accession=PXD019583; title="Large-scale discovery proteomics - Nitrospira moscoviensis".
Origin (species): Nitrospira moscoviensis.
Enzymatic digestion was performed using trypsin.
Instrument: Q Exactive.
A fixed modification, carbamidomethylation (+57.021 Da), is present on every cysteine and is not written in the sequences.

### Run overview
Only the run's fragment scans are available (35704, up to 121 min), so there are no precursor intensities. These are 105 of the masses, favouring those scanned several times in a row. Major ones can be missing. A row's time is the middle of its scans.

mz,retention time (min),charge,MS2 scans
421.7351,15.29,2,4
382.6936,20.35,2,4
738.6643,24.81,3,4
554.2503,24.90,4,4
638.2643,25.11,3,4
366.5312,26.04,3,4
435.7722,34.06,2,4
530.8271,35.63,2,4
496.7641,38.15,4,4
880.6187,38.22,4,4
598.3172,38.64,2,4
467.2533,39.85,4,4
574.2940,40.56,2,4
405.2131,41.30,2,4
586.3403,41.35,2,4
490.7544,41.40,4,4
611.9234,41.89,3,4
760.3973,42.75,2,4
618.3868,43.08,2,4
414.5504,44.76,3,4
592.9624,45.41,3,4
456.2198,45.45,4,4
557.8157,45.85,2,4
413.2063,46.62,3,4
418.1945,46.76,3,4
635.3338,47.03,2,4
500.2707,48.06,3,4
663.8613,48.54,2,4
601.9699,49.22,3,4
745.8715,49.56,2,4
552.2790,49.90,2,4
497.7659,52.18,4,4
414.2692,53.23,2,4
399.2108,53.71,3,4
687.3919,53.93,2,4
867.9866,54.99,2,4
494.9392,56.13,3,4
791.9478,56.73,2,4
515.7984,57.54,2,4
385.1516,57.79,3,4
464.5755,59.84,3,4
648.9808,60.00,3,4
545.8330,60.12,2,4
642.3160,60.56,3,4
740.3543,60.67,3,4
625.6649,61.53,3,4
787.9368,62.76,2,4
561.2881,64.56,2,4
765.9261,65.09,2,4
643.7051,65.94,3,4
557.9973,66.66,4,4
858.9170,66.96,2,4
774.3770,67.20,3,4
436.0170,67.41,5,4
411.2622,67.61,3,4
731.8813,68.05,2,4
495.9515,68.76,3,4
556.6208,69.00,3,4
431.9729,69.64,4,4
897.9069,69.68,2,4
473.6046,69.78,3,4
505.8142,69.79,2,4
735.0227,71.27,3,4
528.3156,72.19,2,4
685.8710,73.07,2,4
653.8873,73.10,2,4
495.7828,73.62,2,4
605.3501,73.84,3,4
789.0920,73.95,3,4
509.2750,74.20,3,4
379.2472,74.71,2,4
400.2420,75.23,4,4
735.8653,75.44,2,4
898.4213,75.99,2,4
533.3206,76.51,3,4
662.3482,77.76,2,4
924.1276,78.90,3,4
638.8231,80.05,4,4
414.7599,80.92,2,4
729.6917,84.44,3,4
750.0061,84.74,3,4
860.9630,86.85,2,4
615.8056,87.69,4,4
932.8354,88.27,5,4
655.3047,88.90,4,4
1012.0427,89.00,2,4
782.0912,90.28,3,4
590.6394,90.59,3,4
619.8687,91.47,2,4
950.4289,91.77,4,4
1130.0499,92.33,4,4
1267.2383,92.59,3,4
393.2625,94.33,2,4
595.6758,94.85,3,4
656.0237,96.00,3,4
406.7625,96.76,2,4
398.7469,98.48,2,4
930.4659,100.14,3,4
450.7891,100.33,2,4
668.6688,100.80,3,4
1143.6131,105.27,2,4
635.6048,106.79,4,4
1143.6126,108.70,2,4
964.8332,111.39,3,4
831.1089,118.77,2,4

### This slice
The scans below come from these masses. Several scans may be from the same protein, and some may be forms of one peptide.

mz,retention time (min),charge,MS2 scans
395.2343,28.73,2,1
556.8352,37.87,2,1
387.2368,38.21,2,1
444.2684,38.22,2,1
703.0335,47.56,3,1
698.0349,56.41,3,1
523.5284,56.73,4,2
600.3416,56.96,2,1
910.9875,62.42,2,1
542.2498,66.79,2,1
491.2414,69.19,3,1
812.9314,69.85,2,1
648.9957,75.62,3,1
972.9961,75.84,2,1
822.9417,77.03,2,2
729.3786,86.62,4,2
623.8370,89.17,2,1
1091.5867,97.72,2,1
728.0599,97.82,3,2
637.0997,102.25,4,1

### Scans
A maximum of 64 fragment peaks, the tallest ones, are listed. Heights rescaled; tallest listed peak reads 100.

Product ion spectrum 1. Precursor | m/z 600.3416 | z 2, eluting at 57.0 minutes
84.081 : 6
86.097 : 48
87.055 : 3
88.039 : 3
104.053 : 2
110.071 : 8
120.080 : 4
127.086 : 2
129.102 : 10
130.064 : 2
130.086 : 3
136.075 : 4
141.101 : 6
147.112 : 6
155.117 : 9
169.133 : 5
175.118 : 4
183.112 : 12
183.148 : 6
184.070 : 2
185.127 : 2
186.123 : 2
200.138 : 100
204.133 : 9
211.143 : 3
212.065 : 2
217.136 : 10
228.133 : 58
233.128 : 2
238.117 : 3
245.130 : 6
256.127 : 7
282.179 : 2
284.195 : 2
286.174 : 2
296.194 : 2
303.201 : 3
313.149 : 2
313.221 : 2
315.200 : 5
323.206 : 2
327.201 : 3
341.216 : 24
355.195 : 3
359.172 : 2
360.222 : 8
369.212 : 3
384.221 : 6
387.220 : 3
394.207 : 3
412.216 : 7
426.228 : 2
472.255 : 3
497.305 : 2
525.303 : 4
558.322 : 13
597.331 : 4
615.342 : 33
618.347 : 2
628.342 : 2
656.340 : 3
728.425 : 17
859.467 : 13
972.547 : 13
Marked peaks: [(84.081, "imm(K-NH3)"), (86.097, "imm(L/I)"), (87.055, "a1"), (104.053, "imm(M)"), (129.102, "y1-H2O"), (130.086, "y1-NH3"), (147.112, "y1"), (186.123, "y2-H2O"), (200.138, "a2"), (204.133, "y2"), (217.136, "int. IM-CO"), (228.133, "b2"), (238.117, "int. GPT-H2O"), (245.130, "int. IM"), (256.127, "int. GPT"), (286.174, "y3-NH3"), (303.201, "y3"), (313.149, "int. GPTG"), (313.221, "a3"), (323.206, "b3-H2O"), (341.216, "b3"), (355.195, "int. PTGV"), (360.222, "y4"), (369.212, "int. IGPT"), (412.216, "int. PTGVG"), (472.255, "b4"), (558.322, "y6"), (597.331, "y7-H2O"), (615.342, "y7"), (728.425, "y8"), (859.467, "y9"), (972.547, "y10")]
Interpretation: NIIMIGPTGVGK
Conf.: high

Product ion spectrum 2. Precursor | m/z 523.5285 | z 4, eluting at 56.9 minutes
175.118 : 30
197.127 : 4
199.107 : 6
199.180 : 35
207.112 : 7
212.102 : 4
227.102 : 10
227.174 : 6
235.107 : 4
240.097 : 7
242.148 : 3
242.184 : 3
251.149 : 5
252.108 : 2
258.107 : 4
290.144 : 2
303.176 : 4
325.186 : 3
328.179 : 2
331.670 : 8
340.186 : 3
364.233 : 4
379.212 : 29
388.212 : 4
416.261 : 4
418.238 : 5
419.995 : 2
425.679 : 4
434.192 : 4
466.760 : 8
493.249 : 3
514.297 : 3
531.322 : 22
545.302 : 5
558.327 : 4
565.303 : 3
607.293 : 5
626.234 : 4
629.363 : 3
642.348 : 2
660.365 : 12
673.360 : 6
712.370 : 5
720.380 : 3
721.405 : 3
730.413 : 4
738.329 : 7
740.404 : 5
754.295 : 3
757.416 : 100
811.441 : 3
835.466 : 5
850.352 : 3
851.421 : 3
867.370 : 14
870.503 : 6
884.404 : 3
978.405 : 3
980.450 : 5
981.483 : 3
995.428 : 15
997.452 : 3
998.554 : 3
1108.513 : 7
Marked peaks: [(175.118, "y1"), (199.107, "int. PE-CO"), (199.180, "a2"), (227.102, "int. PE"), (227.174, "b2"), (240.097, "int. EQ-H2O"), (242.148, "int. QI"), (242.184, "int. LK"), (251.149, "int. IH"), (252.108, "int. HN"), (258.107, "int. EQ"), (290.144, "y2"), (340.186, "int. IPE"), (379.212, "y6++"), (418.238, "y3"), (514.297, "y4-NH3"), (531.322, "y4"), (642.348, "y5-H2O"), (660.365, "y5"), (757.416, "y6"), (870.503, "y7"), (998.554, "y8")]
Interpretation: ILGAIHNNMEQIPELKDR
Conf.: high

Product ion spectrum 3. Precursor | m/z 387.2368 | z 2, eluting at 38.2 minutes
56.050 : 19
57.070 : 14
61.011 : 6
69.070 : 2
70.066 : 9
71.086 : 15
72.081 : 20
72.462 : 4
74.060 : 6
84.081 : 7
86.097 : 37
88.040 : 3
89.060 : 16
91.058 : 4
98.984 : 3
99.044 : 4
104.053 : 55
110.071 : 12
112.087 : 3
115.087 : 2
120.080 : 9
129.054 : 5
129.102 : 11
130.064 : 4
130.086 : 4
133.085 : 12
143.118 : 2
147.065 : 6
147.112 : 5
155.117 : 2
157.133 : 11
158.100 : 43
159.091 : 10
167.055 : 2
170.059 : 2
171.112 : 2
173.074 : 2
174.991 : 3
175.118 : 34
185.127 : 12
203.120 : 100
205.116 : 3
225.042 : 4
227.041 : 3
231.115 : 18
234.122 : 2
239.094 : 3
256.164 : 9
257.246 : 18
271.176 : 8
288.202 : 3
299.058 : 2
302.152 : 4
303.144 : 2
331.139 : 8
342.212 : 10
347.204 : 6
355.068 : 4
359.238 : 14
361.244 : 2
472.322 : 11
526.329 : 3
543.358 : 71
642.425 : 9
Marked peaks: [(72.081, "imm(V)"), (86.097, "imm(L/I)"), (104.053, "imm(M)"), (112.087, "imm(R-NH3)"), (143.118, "int. VA-CO"), (157.133, "int. AI-CO"), (171.112, "int. VA"), (175.118, "y1"), (185.127, "int. AI"), (203.120, "a2"), (231.115, "b2"), (256.164, "int. AIA"), (271.176, "y2-NH3"), (288.202, "y2"), (302.152, "b3"), (342.212, "y3-NH3"), (359.238, "y3"), (472.322, "y4"), (526.329, "y5-NH3"), (543.358, "y5"), (642.425, "y6")]
Interpretation: MVAIALR
Conf.: high

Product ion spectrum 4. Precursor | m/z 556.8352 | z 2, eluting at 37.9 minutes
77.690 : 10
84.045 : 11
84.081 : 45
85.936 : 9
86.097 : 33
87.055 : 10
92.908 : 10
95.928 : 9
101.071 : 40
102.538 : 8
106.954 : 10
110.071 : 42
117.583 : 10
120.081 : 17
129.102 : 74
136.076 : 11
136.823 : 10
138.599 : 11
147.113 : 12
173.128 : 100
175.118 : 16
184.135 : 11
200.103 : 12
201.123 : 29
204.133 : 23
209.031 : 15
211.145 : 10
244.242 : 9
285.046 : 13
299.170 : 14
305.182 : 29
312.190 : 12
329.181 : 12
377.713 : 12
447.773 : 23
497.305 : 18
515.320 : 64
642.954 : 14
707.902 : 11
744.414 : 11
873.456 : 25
Marked peaks: [(84.045, "imm(Q-NH3)"), (84.081, "imm(K-NH3)"), (86.097, "imm(L/I)"), (101.071, "imm(Q)"), (129.102, "y1-H2O"), (147.113, "y1"), (173.128, "a2"), (201.123, "b2"), (204.133, "y2"), (299.170, "int. VQA"), (305.182, "y3"), (312.190, "int. PLT"), (329.181, "b3"), (447.773, "y9-H2O++"), (497.305, "y5-H2O"), (515.320, "y5")]
Interpretation: TVQAVVPLTGK
Conf.: high

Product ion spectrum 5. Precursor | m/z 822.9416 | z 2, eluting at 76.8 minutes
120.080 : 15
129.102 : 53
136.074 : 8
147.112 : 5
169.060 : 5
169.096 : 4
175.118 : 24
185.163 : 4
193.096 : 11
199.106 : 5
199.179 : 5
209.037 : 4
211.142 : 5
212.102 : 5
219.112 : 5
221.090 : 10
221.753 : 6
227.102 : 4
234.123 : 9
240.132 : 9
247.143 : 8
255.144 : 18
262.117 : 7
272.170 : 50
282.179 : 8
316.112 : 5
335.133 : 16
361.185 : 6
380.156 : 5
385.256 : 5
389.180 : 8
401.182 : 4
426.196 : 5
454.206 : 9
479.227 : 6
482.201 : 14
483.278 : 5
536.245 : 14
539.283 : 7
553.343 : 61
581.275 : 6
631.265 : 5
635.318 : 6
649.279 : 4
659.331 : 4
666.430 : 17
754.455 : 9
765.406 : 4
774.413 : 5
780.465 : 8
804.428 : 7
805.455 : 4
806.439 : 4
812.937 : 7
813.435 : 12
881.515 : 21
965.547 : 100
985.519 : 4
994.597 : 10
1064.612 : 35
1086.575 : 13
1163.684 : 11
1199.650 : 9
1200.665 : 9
Marked peaks: [(120.080, "imm(F)"), (136.074, "imm(Y)"), (175.118, "y1"), (193.096, "a2"), (221.090, "b2"), (335.133, "b3"), (361.185, "int. NFV"), (454.206, "a4"), (482.201, "b4"), (483.278, "y9++"), (754.455, "y7"), (965.547, "y9"), (1064.612, "y10"), (1163.684, "y11")]
Interpretation: GYNFVVPNPVQVGVR
Conf.: high

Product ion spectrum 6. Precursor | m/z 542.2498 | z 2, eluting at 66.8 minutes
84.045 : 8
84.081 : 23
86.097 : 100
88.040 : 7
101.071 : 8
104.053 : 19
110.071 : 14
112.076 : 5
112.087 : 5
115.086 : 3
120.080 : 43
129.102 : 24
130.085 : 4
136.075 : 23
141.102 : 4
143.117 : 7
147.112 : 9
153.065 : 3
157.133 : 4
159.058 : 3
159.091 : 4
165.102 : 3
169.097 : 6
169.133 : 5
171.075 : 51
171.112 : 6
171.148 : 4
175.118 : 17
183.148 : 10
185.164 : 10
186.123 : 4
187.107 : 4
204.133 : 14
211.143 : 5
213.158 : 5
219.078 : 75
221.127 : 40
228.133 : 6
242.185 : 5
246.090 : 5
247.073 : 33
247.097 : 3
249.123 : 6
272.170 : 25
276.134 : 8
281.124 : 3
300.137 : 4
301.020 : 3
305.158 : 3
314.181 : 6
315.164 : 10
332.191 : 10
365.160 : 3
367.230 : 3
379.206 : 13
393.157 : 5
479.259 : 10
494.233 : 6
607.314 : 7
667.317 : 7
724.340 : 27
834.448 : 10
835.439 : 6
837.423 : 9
Marked peaks: [(84.045, "imm(Q-NH3)"), (84.081, "imm(K-NH3)"), (86.097, "imm(L/I)"), (88.040, "a1"), (101.071, "imm(Q)"), (104.053, "imm(M)"), (120.080, "imm(F)"), (129.102, "y1-H2O"), (130.085, "y1-NH3"), (143.117, "int. LG-CO"), (147.112, "y1"), (171.112, "int. LG"), (186.123, "y2-H2O"), (187.107, "y2-NH3"), (204.133, "y2"), (219.078, "a2"), (228.133, "int. LGG"), (246.090, "int. GGM"), (247.073, "b2"), (276.134, "int. FQ"), (314.181, "y3-H2O"), (315.164, "y3-NH3"), (332.191, "y3"), (393.157, "int. GGMF"), (479.259, "y4"), (667.317, "y6"), (724.340, "y7"), (837.423, "y8")]
Interpretation: DMLGGMFQGK
Conf.: high

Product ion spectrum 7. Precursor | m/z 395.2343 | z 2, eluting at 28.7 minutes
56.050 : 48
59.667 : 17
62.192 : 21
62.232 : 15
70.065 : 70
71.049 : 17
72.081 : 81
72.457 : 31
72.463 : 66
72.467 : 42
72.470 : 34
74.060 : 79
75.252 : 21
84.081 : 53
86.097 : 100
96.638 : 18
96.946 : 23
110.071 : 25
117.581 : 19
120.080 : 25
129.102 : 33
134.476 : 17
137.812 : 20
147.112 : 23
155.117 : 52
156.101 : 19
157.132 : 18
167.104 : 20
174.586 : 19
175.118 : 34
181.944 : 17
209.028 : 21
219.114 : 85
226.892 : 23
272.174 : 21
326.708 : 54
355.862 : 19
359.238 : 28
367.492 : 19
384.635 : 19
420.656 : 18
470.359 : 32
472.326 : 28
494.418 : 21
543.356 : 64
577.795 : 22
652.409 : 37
Compared with scan 3, the neutral mass is about 16.00 Da heavier. Recurring here: that scan's y1, y3, y4 and y5.
Marked peaks: [(72.081, "imm(V)"), (86.097, "imm(L/I)"), (175.118, "y1"), (219.114, "a2"), (359.238, "y3"), (472.326, "y4"), (543.356, "y5")]
Interpretation: M[+15.9949]VAIALR
Conf.: fairly high

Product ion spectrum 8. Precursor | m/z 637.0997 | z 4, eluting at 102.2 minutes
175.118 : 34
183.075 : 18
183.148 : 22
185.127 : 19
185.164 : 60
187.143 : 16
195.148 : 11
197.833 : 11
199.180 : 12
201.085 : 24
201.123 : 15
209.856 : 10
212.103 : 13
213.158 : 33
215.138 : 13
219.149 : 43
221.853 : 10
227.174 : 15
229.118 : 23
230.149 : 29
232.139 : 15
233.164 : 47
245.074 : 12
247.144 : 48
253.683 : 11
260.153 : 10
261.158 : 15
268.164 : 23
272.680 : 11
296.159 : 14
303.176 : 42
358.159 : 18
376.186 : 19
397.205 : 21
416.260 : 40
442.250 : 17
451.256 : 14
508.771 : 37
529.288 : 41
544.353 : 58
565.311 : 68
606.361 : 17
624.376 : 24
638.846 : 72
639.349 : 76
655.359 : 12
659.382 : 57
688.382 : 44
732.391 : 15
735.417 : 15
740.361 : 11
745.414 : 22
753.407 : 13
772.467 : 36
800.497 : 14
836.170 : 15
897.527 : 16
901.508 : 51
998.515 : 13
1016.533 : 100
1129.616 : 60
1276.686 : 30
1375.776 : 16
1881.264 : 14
Marked peaks: [(175.118, "y1"), (183.075, "b2-H2O"), (185.127, "int. AI"), (185.164, "int. IV-CO"), (187.143, "int. IT-CO"), (201.085, "b2"), (201.123, "int. VE-CO"), (213.158, "int. IV"), (215.138, "int. IT"), (219.149, "int. VF-CO"), (229.118, "int. VE"), (230.149, "int. TK"), (232.139, "y2"), (233.164, "int. FL-CO"), (245.074, "int. DE"), (247.144, "int. VF"), (261.158, "int. FL"), (272.680, "y5++"), (296.159, "b3-H2O"), (303.176, "y3"), (358.159, "int. LDE"), (376.186, "int. FLD"), (397.205, "b4-H2O"), (416.260, "y4"), (442.250, "y8-H2O++"), (451.256, "y8++"), (508.771, "y9++"), (544.353, "y5"), (565.311, "y10++"), (624.376, "b6-H2O"), (638.846, "y11++"), (639.349, "y11++ iso1"), (659.382, "y6"), (688.382, "y12++"), (753.407, "b7-H2O"), (772.467, "y7"), (901.508, "y8"), (998.515, "y9-H2O"), (1016.533, "y9"), (1129.616, "y10"), (1276.686, "y11")]
Interpretation: EAITKVEQTGIVFLDEIDKIAGR
Conf.: high

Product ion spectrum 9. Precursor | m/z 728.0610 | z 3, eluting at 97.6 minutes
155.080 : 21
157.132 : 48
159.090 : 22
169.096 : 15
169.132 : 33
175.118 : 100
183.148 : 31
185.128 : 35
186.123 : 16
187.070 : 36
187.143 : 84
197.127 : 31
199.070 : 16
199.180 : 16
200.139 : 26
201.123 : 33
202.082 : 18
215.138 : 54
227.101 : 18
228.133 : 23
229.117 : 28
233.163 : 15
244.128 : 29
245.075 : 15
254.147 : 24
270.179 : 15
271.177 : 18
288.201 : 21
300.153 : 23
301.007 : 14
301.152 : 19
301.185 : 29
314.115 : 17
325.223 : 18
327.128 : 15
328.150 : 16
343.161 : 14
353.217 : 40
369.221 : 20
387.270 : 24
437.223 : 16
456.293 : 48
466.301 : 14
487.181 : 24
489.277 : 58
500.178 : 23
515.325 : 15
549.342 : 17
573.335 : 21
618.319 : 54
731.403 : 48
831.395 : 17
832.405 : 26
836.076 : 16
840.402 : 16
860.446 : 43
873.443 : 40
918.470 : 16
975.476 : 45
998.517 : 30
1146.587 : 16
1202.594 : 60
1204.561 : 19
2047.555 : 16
Marked peaks: [(175.118, "y1"), (187.143, "a2"), (197.127, "b2-H2O"), (215.138, "b2"), (228.133, "int. GGL"), (270.179, "int. GVI"), (271.177, "y2-NH3"), (288.201, "y2"), (301.152, "y5-NH3++"), (343.161, "int. GGLD"), (353.217, "int. PVGV"), (466.301, "int. PVGVI"), (489.277, "y4"), (549.342, "b6-H2O"), (618.319, "y5"), (731.403, "y6"), (860.446, "y7"), (975.476, "y8"), (1202.594, "y11")]
Interpretation: TLPVGVISNVGGLDELESNLR
Conf.: fairly high

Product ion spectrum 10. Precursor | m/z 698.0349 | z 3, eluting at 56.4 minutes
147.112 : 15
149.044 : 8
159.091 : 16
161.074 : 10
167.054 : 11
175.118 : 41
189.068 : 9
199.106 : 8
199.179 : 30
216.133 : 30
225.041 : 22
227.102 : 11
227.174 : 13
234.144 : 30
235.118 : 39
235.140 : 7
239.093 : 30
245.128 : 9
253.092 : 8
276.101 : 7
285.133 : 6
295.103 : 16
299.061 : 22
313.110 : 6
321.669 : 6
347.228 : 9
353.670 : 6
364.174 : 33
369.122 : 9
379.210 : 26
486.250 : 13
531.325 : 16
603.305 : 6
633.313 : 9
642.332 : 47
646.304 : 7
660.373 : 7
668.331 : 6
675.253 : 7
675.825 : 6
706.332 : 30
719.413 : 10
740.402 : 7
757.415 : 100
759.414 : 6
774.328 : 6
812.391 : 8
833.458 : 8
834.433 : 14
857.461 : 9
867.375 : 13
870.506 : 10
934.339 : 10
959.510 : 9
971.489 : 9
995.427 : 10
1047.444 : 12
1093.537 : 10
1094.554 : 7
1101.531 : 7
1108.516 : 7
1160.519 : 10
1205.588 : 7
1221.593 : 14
Marked peaks: [(175.118, "y1"), (199.179, "a2"), (227.174, "b2"), (379.210, "y6++"), (486.250, "int. ELKD"), (531.325, "y4"), (603.305, "y15+++"), (660.373, "y5"), (719.413, "b7"), (740.402, "y6-NH3"), (757.415, "y6"), (812.391, "y13++"), (833.458, "b8"), (870.506, "y7"), (1093.537, "b10"), (1221.593, "b11")]
Interpretation: ILGAIHNNMEQIPELKDR selected as M+1
Conf.: high

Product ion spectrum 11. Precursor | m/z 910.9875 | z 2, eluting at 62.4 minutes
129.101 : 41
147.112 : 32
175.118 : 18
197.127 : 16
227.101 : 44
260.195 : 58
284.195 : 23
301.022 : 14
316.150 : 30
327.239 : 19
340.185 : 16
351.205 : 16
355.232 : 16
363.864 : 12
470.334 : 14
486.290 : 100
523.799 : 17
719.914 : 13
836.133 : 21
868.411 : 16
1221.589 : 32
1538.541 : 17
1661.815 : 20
Marked peaks: [(129.101, "y1-H2O"), (147.112, "y1"), (227.101, "int. PE"), (260.195, "y2"), (284.195, "b3"), (327.239, "a4"), (340.185, "int. IPE"), (355.232, "b4"), (486.290, "y4"), (1221.589, "b11")]
Interpretation: ILGAIHNNMEQIPELK selected as M+1
Conf.: fairly high

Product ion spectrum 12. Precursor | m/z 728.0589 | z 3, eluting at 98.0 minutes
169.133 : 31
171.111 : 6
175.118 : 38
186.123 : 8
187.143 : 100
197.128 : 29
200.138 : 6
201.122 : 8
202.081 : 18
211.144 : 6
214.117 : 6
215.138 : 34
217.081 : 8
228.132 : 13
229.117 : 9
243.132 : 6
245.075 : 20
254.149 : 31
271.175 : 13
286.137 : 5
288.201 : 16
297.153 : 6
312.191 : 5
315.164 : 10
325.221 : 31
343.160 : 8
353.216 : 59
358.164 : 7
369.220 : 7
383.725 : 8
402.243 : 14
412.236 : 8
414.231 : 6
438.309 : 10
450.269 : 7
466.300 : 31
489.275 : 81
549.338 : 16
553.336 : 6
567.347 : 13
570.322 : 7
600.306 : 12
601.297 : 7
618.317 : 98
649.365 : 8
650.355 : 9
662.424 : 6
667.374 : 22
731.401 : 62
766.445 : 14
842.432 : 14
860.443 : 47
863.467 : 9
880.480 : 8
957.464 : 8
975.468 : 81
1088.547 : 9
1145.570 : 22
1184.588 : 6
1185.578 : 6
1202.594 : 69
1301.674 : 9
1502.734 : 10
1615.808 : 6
The same precursor as scan 9 and at about the same time. Shared peaks include that scan's y1, y2, y4, y5, y6, y7, y8 and y11.
Marked peaks: [(171.111, "int. GL"), (175.118, "y1"), (186.123, "int. NV-CO"), (187.143, "a2"), (197.128, "b2-H2O"), (200.138, "int. NL-CO"), (201.122, "int. IS"), (202.081, "int. SN"), (211.144, "int. LP"), (214.117, "int. NV"), (215.138, "b2"), (217.081, "int. ES"), (228.132, "int. NL"), (229.117, "int. LD"), (243.132, "int. EL"), (245.075, "int. DE"), (254.149, "int. PVG"), (271.175, "y2-NH3"), (286.137, "int. GLD"), (288.201, "y2"), (297.153, "int. ISN-H2O"), (312.191, "b3"), (315.164, "int. ISN"), (343.160, "int. GGLD"), (353.216, "int. PVGV"), (402.243, "y3"), (414.231, "int. VISN"), (450.269, "b5-H2O"), (466.300, "int. PVGVI"), (489.275, "y4"), (549.338, "b6-H2O"), (567.347, "b6"), (600.306, "y5-H2O"), (601.297, "y5-NH3"), (618.317, "y5"), (662.424, "b7-H2O"), (731.401, "y6"), (842.432, "y7-H2O"), (860.443, "y7"), (957.464, "y8-H2O"), (975.468, "y8"), (1088.547, "y9"), (1145.570, "y10"), (1184.588, "y11-H2O"), (1185.578, "y11-NH3"), (1202.594, "y11"), (1301.674, "y12"), (1502.734, "y14"), (1615.808, "y15")]
Interpretation: TLPVGVISNVGGLDELESNLR
Conf.: high

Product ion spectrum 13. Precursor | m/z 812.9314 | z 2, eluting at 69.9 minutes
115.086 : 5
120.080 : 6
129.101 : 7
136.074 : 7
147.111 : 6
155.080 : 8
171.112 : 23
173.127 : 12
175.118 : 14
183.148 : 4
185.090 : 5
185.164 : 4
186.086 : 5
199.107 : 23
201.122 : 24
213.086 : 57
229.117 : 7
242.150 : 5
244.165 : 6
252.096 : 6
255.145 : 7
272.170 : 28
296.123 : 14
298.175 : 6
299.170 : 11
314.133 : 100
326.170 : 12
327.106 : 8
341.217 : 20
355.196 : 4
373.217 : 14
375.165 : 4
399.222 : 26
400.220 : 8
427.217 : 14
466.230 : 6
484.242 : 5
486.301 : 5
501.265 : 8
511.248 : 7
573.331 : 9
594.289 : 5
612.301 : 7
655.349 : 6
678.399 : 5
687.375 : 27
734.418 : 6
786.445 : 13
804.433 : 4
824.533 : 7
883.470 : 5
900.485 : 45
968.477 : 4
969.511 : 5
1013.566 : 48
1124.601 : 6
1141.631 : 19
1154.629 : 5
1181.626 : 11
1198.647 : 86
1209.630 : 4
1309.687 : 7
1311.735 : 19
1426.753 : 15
Marked peaks: [(171.112, "a2"), (173.127, "int. SL-CO"), (175.118, "y1"), (185.090, "int. PD-CO"), (186.086, "int. GQ"), (199.107, "b2"), (201.122, "int. SL"), (213.086, "int. PD"), (229.117, "int. DI"), (242.150, "int. QL"), (255.145, "y2-NH3"), (272.170, "y2"), (296.123, "b3-H2O"), (299.170, "int. IGQ"), (314.133, "b3"), (326.170, "int. PDI"), (373.217, "y3"), (399.222, "a4"), (427.217, "b4"), (466.230, "b5-H2O"), (484.242, "b5"), (486.301, "y4"), (511.248, "int. PDIGQ"), (573.331, "y5"), (594.289, "b6-H2O"), (612.301, "b6"), (687.375, "y6"), (786.445, "y7"), (900.485, "y8"), (1013.566, "y9"), (1124.601, "y10-NH3"), (1141.631, "y10"), (1181.626, "y11-NH3"), (1198.647, "y11"), (1311.735, "y12"), (1426.753, "y13")]
Interpretation: TPDIGQLNVNSLTPR
Conf.: high

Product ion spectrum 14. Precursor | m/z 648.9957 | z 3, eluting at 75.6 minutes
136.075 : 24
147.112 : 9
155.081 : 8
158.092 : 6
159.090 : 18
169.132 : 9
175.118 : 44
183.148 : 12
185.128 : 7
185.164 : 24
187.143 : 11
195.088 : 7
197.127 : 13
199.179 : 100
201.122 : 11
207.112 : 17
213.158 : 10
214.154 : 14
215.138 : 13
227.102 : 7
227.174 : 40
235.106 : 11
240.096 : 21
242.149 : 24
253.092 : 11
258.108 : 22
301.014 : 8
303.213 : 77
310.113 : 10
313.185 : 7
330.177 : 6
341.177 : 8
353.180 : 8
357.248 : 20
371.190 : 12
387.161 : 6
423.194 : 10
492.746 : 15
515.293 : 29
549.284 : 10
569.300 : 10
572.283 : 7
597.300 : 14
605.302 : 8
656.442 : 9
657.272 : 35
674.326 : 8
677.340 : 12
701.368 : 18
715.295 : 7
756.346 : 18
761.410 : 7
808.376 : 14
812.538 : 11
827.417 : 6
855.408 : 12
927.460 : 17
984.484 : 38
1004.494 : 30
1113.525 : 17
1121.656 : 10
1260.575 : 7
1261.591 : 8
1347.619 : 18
Marked peaks: [(155.081, "int. GP"), (158.092, "y1-NH3"), (159.090, "imm(W)"), (175.118, "y1"), (199.179, "a2"), (201.122, "int. IS"), (207.112, "int. SF-CO"), (214.154, "int. QI-CO"), (227.102, "int. PE"), (227.174, "b2"), (235.106, "int. SF"), (240.096, "int. EQ-H2O"), (242.149, "int. QI"), (258.108, "int. EQ"), (303.213, "y2"), (341.177, "int. PDK"), (353.180, "int. LEQ-H2O"), (371.190, "int. LEQ"), (492.746, "y8++"), (515.293, "y4"), (701.368, "y5"), (927.460, "y7"), (984.484, "y8"), (1113.525, "y9"), (1347.619, "y11")]
Interpretation: LLEQISFEGPEWPDKR selected as M+1
Conf.: fairly high

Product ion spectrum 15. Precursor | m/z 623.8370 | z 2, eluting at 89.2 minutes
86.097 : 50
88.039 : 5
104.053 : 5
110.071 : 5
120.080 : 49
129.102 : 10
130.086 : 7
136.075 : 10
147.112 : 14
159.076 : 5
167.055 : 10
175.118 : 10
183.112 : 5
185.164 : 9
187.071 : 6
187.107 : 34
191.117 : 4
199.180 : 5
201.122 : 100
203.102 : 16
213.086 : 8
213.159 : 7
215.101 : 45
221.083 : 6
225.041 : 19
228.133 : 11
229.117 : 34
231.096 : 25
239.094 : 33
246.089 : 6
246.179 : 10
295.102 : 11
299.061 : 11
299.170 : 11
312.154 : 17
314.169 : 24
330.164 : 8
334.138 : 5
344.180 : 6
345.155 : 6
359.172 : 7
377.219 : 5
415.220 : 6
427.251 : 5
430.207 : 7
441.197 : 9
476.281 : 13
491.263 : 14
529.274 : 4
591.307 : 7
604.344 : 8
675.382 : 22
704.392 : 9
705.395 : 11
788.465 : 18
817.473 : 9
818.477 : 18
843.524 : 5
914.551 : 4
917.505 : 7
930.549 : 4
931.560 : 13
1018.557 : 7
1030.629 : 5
Marked peaks: [(86.097, "imm(L/I)"), (88.039, "a1"), (104.053, "imm(M)"), (129.102, "y1-H2O"), (130.086, "y1-NH3"), (147.112, "y1"), (201.122, "a2"), (229.117, "b2"), (246.179, "y2"), (299.170, "int. AIN"), (312.154, "b3-H2O"), (330.164, "b3"), (344.180, "int. LTE"), (345.155, "int. NMV"), (359.172, "int. INM"), (377.219, "y3"), (430.207, "int. AINM"), (441.197, "b4-H2O"), (491.263, "y4"), (604.344, "y5"), (675.382, "y6"), (788.465, "y7"), (917.505, "y8"), (1018.557, "y9")]
Interpretation: DLTELAINMVK
Conf.: high
Apparently also in the isolation window: DVVILLDSITR/2 at m/z 622.36, with y1 175.118, b2 215.101, b3 314.169, b4 427.251, y4 476.281, y5 591.307, y6 704.392, y7 817.473

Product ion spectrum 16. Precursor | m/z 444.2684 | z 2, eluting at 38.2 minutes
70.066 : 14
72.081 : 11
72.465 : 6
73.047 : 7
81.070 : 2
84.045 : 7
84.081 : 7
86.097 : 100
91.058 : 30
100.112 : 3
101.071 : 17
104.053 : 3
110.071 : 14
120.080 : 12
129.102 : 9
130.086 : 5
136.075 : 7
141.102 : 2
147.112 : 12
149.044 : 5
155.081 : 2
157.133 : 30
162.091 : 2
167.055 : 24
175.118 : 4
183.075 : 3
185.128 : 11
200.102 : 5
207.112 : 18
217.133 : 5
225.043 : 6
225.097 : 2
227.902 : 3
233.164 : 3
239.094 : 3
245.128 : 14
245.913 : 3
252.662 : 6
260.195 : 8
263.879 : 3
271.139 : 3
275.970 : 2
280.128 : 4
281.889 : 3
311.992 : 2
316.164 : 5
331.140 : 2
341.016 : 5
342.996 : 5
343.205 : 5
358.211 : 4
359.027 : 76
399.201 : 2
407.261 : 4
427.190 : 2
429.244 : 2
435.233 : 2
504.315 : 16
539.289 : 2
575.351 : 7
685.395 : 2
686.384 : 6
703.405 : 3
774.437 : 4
Marked peaks: [(70.066, "imm(P)"), (84.045, "imm(Q-NH3)"), (84.081, "imm(K-NH3)"), (86.097, "imm(L/I)"), (101.071, "imm(Q)"), (120.080, "imm(F)"), (129.102, "y1-H2O"), (130.086, "y1-NH3"), (147.112, "y1"), (157.133, "a2"), (185.128, "b2"), (200.102, "int. AQ"), (217.133, "int. PF-CO"), (245.128, "int. PF"), (252.662, "y4++"), (260.195, "y2"), (271.139, "int. AQA"), (316.164, "int. APF"), (358.211, "int. PFI"), (407.261, "y3"), (429.244, "int. APFI"), (504.315, "y4"), (575.351, "y5"), (686.384, "y6-NH3"), (703.405, "y6")]
Interpretation: LAQAPFIK
Conf.: high

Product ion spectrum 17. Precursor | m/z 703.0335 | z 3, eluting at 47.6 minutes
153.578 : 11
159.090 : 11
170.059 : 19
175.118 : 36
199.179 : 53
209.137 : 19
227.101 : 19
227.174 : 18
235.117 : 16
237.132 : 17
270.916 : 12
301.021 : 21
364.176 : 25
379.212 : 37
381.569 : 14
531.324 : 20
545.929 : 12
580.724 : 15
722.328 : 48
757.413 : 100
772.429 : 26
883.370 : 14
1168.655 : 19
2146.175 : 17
Against scan 2, this peptide measures about 15.99 Da heavier. Recurring here: scan 2's b2, y1, y4, y6 and y6++.
Marked peaks: [(175.118, "y1"), (199.179, "a2"), (227.101, "int. PE"), (227.174, "b2"), (379.212, "y6++"), (531.324, "y4"), (757.413, "y6")]
Interpretation: ILGAIHNNM[+15.9949]EQIPELKDR
Conf.: low

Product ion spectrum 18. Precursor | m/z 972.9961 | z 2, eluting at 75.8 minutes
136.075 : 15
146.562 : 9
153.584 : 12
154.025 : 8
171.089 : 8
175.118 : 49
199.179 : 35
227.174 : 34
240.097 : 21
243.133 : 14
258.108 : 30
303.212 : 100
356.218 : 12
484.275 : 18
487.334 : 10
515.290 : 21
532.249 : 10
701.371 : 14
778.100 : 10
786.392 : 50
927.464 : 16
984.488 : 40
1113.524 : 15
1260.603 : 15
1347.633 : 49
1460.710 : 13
Marked peaks: [(175.118, "y1"), (199.179, "a2"), (227.174, "b2"), (240.097, "int. EQ-H2O"), (243.133, "int. LE"), (258.108, "int. EQ"), (303.212, "y2"), (356.218, "b3"), (484.275, "b4"), (515.290, "y4"), (701.371, "y5"), (927.464, "y7"), (984.488, "y8"), (1113.524, "y9"), (1260.603, "y10"), (1347.633, "y11"), (1460.710, "y12")]
Interpretation: LLEQISFEGPEWPDKR selected as M+1
Conf.: high

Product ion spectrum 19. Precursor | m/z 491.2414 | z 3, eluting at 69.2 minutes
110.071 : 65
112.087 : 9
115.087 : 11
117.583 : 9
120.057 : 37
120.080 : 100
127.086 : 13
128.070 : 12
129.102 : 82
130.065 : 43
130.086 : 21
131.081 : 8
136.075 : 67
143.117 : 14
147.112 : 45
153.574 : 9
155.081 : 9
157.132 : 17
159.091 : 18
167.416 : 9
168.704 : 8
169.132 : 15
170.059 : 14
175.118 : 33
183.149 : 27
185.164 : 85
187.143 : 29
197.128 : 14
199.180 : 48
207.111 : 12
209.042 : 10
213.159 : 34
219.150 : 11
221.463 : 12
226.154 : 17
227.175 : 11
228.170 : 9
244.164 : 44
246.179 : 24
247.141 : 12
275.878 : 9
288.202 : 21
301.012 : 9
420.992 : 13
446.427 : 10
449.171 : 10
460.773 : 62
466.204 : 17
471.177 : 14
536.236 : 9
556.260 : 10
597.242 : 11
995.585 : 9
Marked peaks: -
Interpretation: unknown

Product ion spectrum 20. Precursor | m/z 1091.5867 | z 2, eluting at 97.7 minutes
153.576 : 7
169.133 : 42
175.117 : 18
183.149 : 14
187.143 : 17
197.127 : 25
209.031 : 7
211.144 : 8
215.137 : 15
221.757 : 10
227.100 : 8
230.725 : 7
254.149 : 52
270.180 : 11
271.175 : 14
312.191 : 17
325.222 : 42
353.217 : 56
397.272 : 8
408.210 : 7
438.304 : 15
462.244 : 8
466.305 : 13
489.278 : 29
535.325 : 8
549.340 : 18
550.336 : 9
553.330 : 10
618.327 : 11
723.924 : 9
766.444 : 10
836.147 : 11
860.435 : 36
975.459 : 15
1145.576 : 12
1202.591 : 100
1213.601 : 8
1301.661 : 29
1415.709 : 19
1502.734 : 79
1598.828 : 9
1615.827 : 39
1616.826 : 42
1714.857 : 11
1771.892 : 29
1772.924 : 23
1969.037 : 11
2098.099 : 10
Same neutral mass as scan 9, at another charge and at about the same time. The peaks in common include that scan's b2, y1, y4, y5, y7, y8 and y11.
Marked peaks: [(175.117, "y1"), (183.149, "int. LP-CO"), (187.143, "a2"), (197.127, "b2-H2O"), (211.144, "int. LP"), (215.137, "b2"), (254.149, "int. PVG"), (270.180, "int. GVI"), (271.175, "y2-NH3"), (312.191, "b3"), (353.217, "int. PVGV"), (489.278, "y4"), (549.340, "b6-H2O"), (553.330, "int. PVGVIS"), (618.327, "y5"), (860.435, "y7"), (975.459, "y8"), (1145.576, "y10"), (1202.591, "y11"), (1301.661, "y12"), (1415.709, "y13"), (1502.734, "y14"), (1598.828, "y15-NH3"), (1615.827, "y15"), (1616.826, "y15 iso1"), (1714.857, "y16"), (1771.892, "y17")]
Interpretation: TLPVGVISNVGGLDELESNLR
Conf.: high

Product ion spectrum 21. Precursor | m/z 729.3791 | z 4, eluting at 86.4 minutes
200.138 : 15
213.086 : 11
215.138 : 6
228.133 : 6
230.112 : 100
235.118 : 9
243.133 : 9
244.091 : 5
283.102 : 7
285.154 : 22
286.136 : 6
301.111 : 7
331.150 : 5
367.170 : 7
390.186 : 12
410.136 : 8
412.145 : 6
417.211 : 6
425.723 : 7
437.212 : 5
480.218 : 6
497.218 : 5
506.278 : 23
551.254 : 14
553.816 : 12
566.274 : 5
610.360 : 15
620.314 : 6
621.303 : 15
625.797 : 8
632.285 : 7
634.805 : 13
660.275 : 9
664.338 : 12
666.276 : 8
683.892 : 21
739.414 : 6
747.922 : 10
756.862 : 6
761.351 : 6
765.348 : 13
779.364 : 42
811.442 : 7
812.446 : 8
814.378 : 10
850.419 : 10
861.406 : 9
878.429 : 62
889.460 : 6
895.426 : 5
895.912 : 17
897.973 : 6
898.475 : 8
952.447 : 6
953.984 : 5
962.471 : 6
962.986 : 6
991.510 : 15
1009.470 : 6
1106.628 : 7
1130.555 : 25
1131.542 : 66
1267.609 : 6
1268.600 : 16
Marked peaks: -
Interpretation: unknown

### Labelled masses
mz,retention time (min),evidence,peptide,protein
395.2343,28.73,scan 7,M[+15.9949]VAIALR,hslU
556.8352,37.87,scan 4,TVQAVVPLTGK,TFIIS N-terminal domain-containing protein (A0A0K2GAD6)
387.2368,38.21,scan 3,MVAIALR,hslU
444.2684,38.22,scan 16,LAQAPFIK,hslU
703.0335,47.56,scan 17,ILGAIHNNM[+15.9949]EQIPELKDR (uncertain),"TFIIS N-terminal domain-containing protein (A0A0K2GAD6), if the peptide is right"
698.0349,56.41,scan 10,ILGAIHNNMEQIPELKDR selected as M+1,TFIIS N-terminal domain-containing protein (A0A0K2GAD6)
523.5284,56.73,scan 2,ILGAIHNNMEQIPELKDR,TFIIS N-terminal domain-containing protein (A0A0K2GAD6)
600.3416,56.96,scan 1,NIIMIGPTGVGK,hslU
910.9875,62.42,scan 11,ILGAIHNNMEQIPELK selected as M+1,TFIIS N-terminal domain-containing protein (A0A0K2GAD6)
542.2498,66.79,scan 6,DMLGGMFQGK,hslU
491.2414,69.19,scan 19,unknown,-
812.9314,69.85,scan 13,TPDIGQLNVNSLTPR,hslU
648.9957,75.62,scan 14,LLEQISFEGPEWPDKR selected as M+1,hslU
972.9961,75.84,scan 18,LLEQISFEGPEWPDKR selected as M+1,hslU
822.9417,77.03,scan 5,GYNFVVPNPVQVGVR,Putative VacJ-like lipoprotein (A0A0K2GJ00)
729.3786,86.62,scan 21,unknown,-
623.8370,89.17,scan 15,DLTELAINMVK,hslU
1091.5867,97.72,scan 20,TLPVGVISNVGGLDELESNLR,hslU
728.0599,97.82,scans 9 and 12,TLPVGVISNVGGLDELESNLR,hslU
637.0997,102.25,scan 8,EAITKVEQTGIVFLDEIDKIAGR,hslU

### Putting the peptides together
- Scans 1, 3, 6, 7, 8, 9, 12, 13, 14, 15, 16, 18 and 20: 9 peptides of ATP-dependent protease ATPase subunit HslU (hslU, A0A0K2G716). These scans cover residues 5-19, 38-44, 64-75, 85-92, 114-124, 202-232, 264-286 and 424-439 of its 465 residues.
- Scans 2, 4, 10 and 11: 3 peptides of TFIIS N-terminal domain-containing protein (NITMOv2_1136, A0A0K2GAD6). These scans cover residues 34-44 and 111-128 of its 137 residues. Scan 17 may belong here too.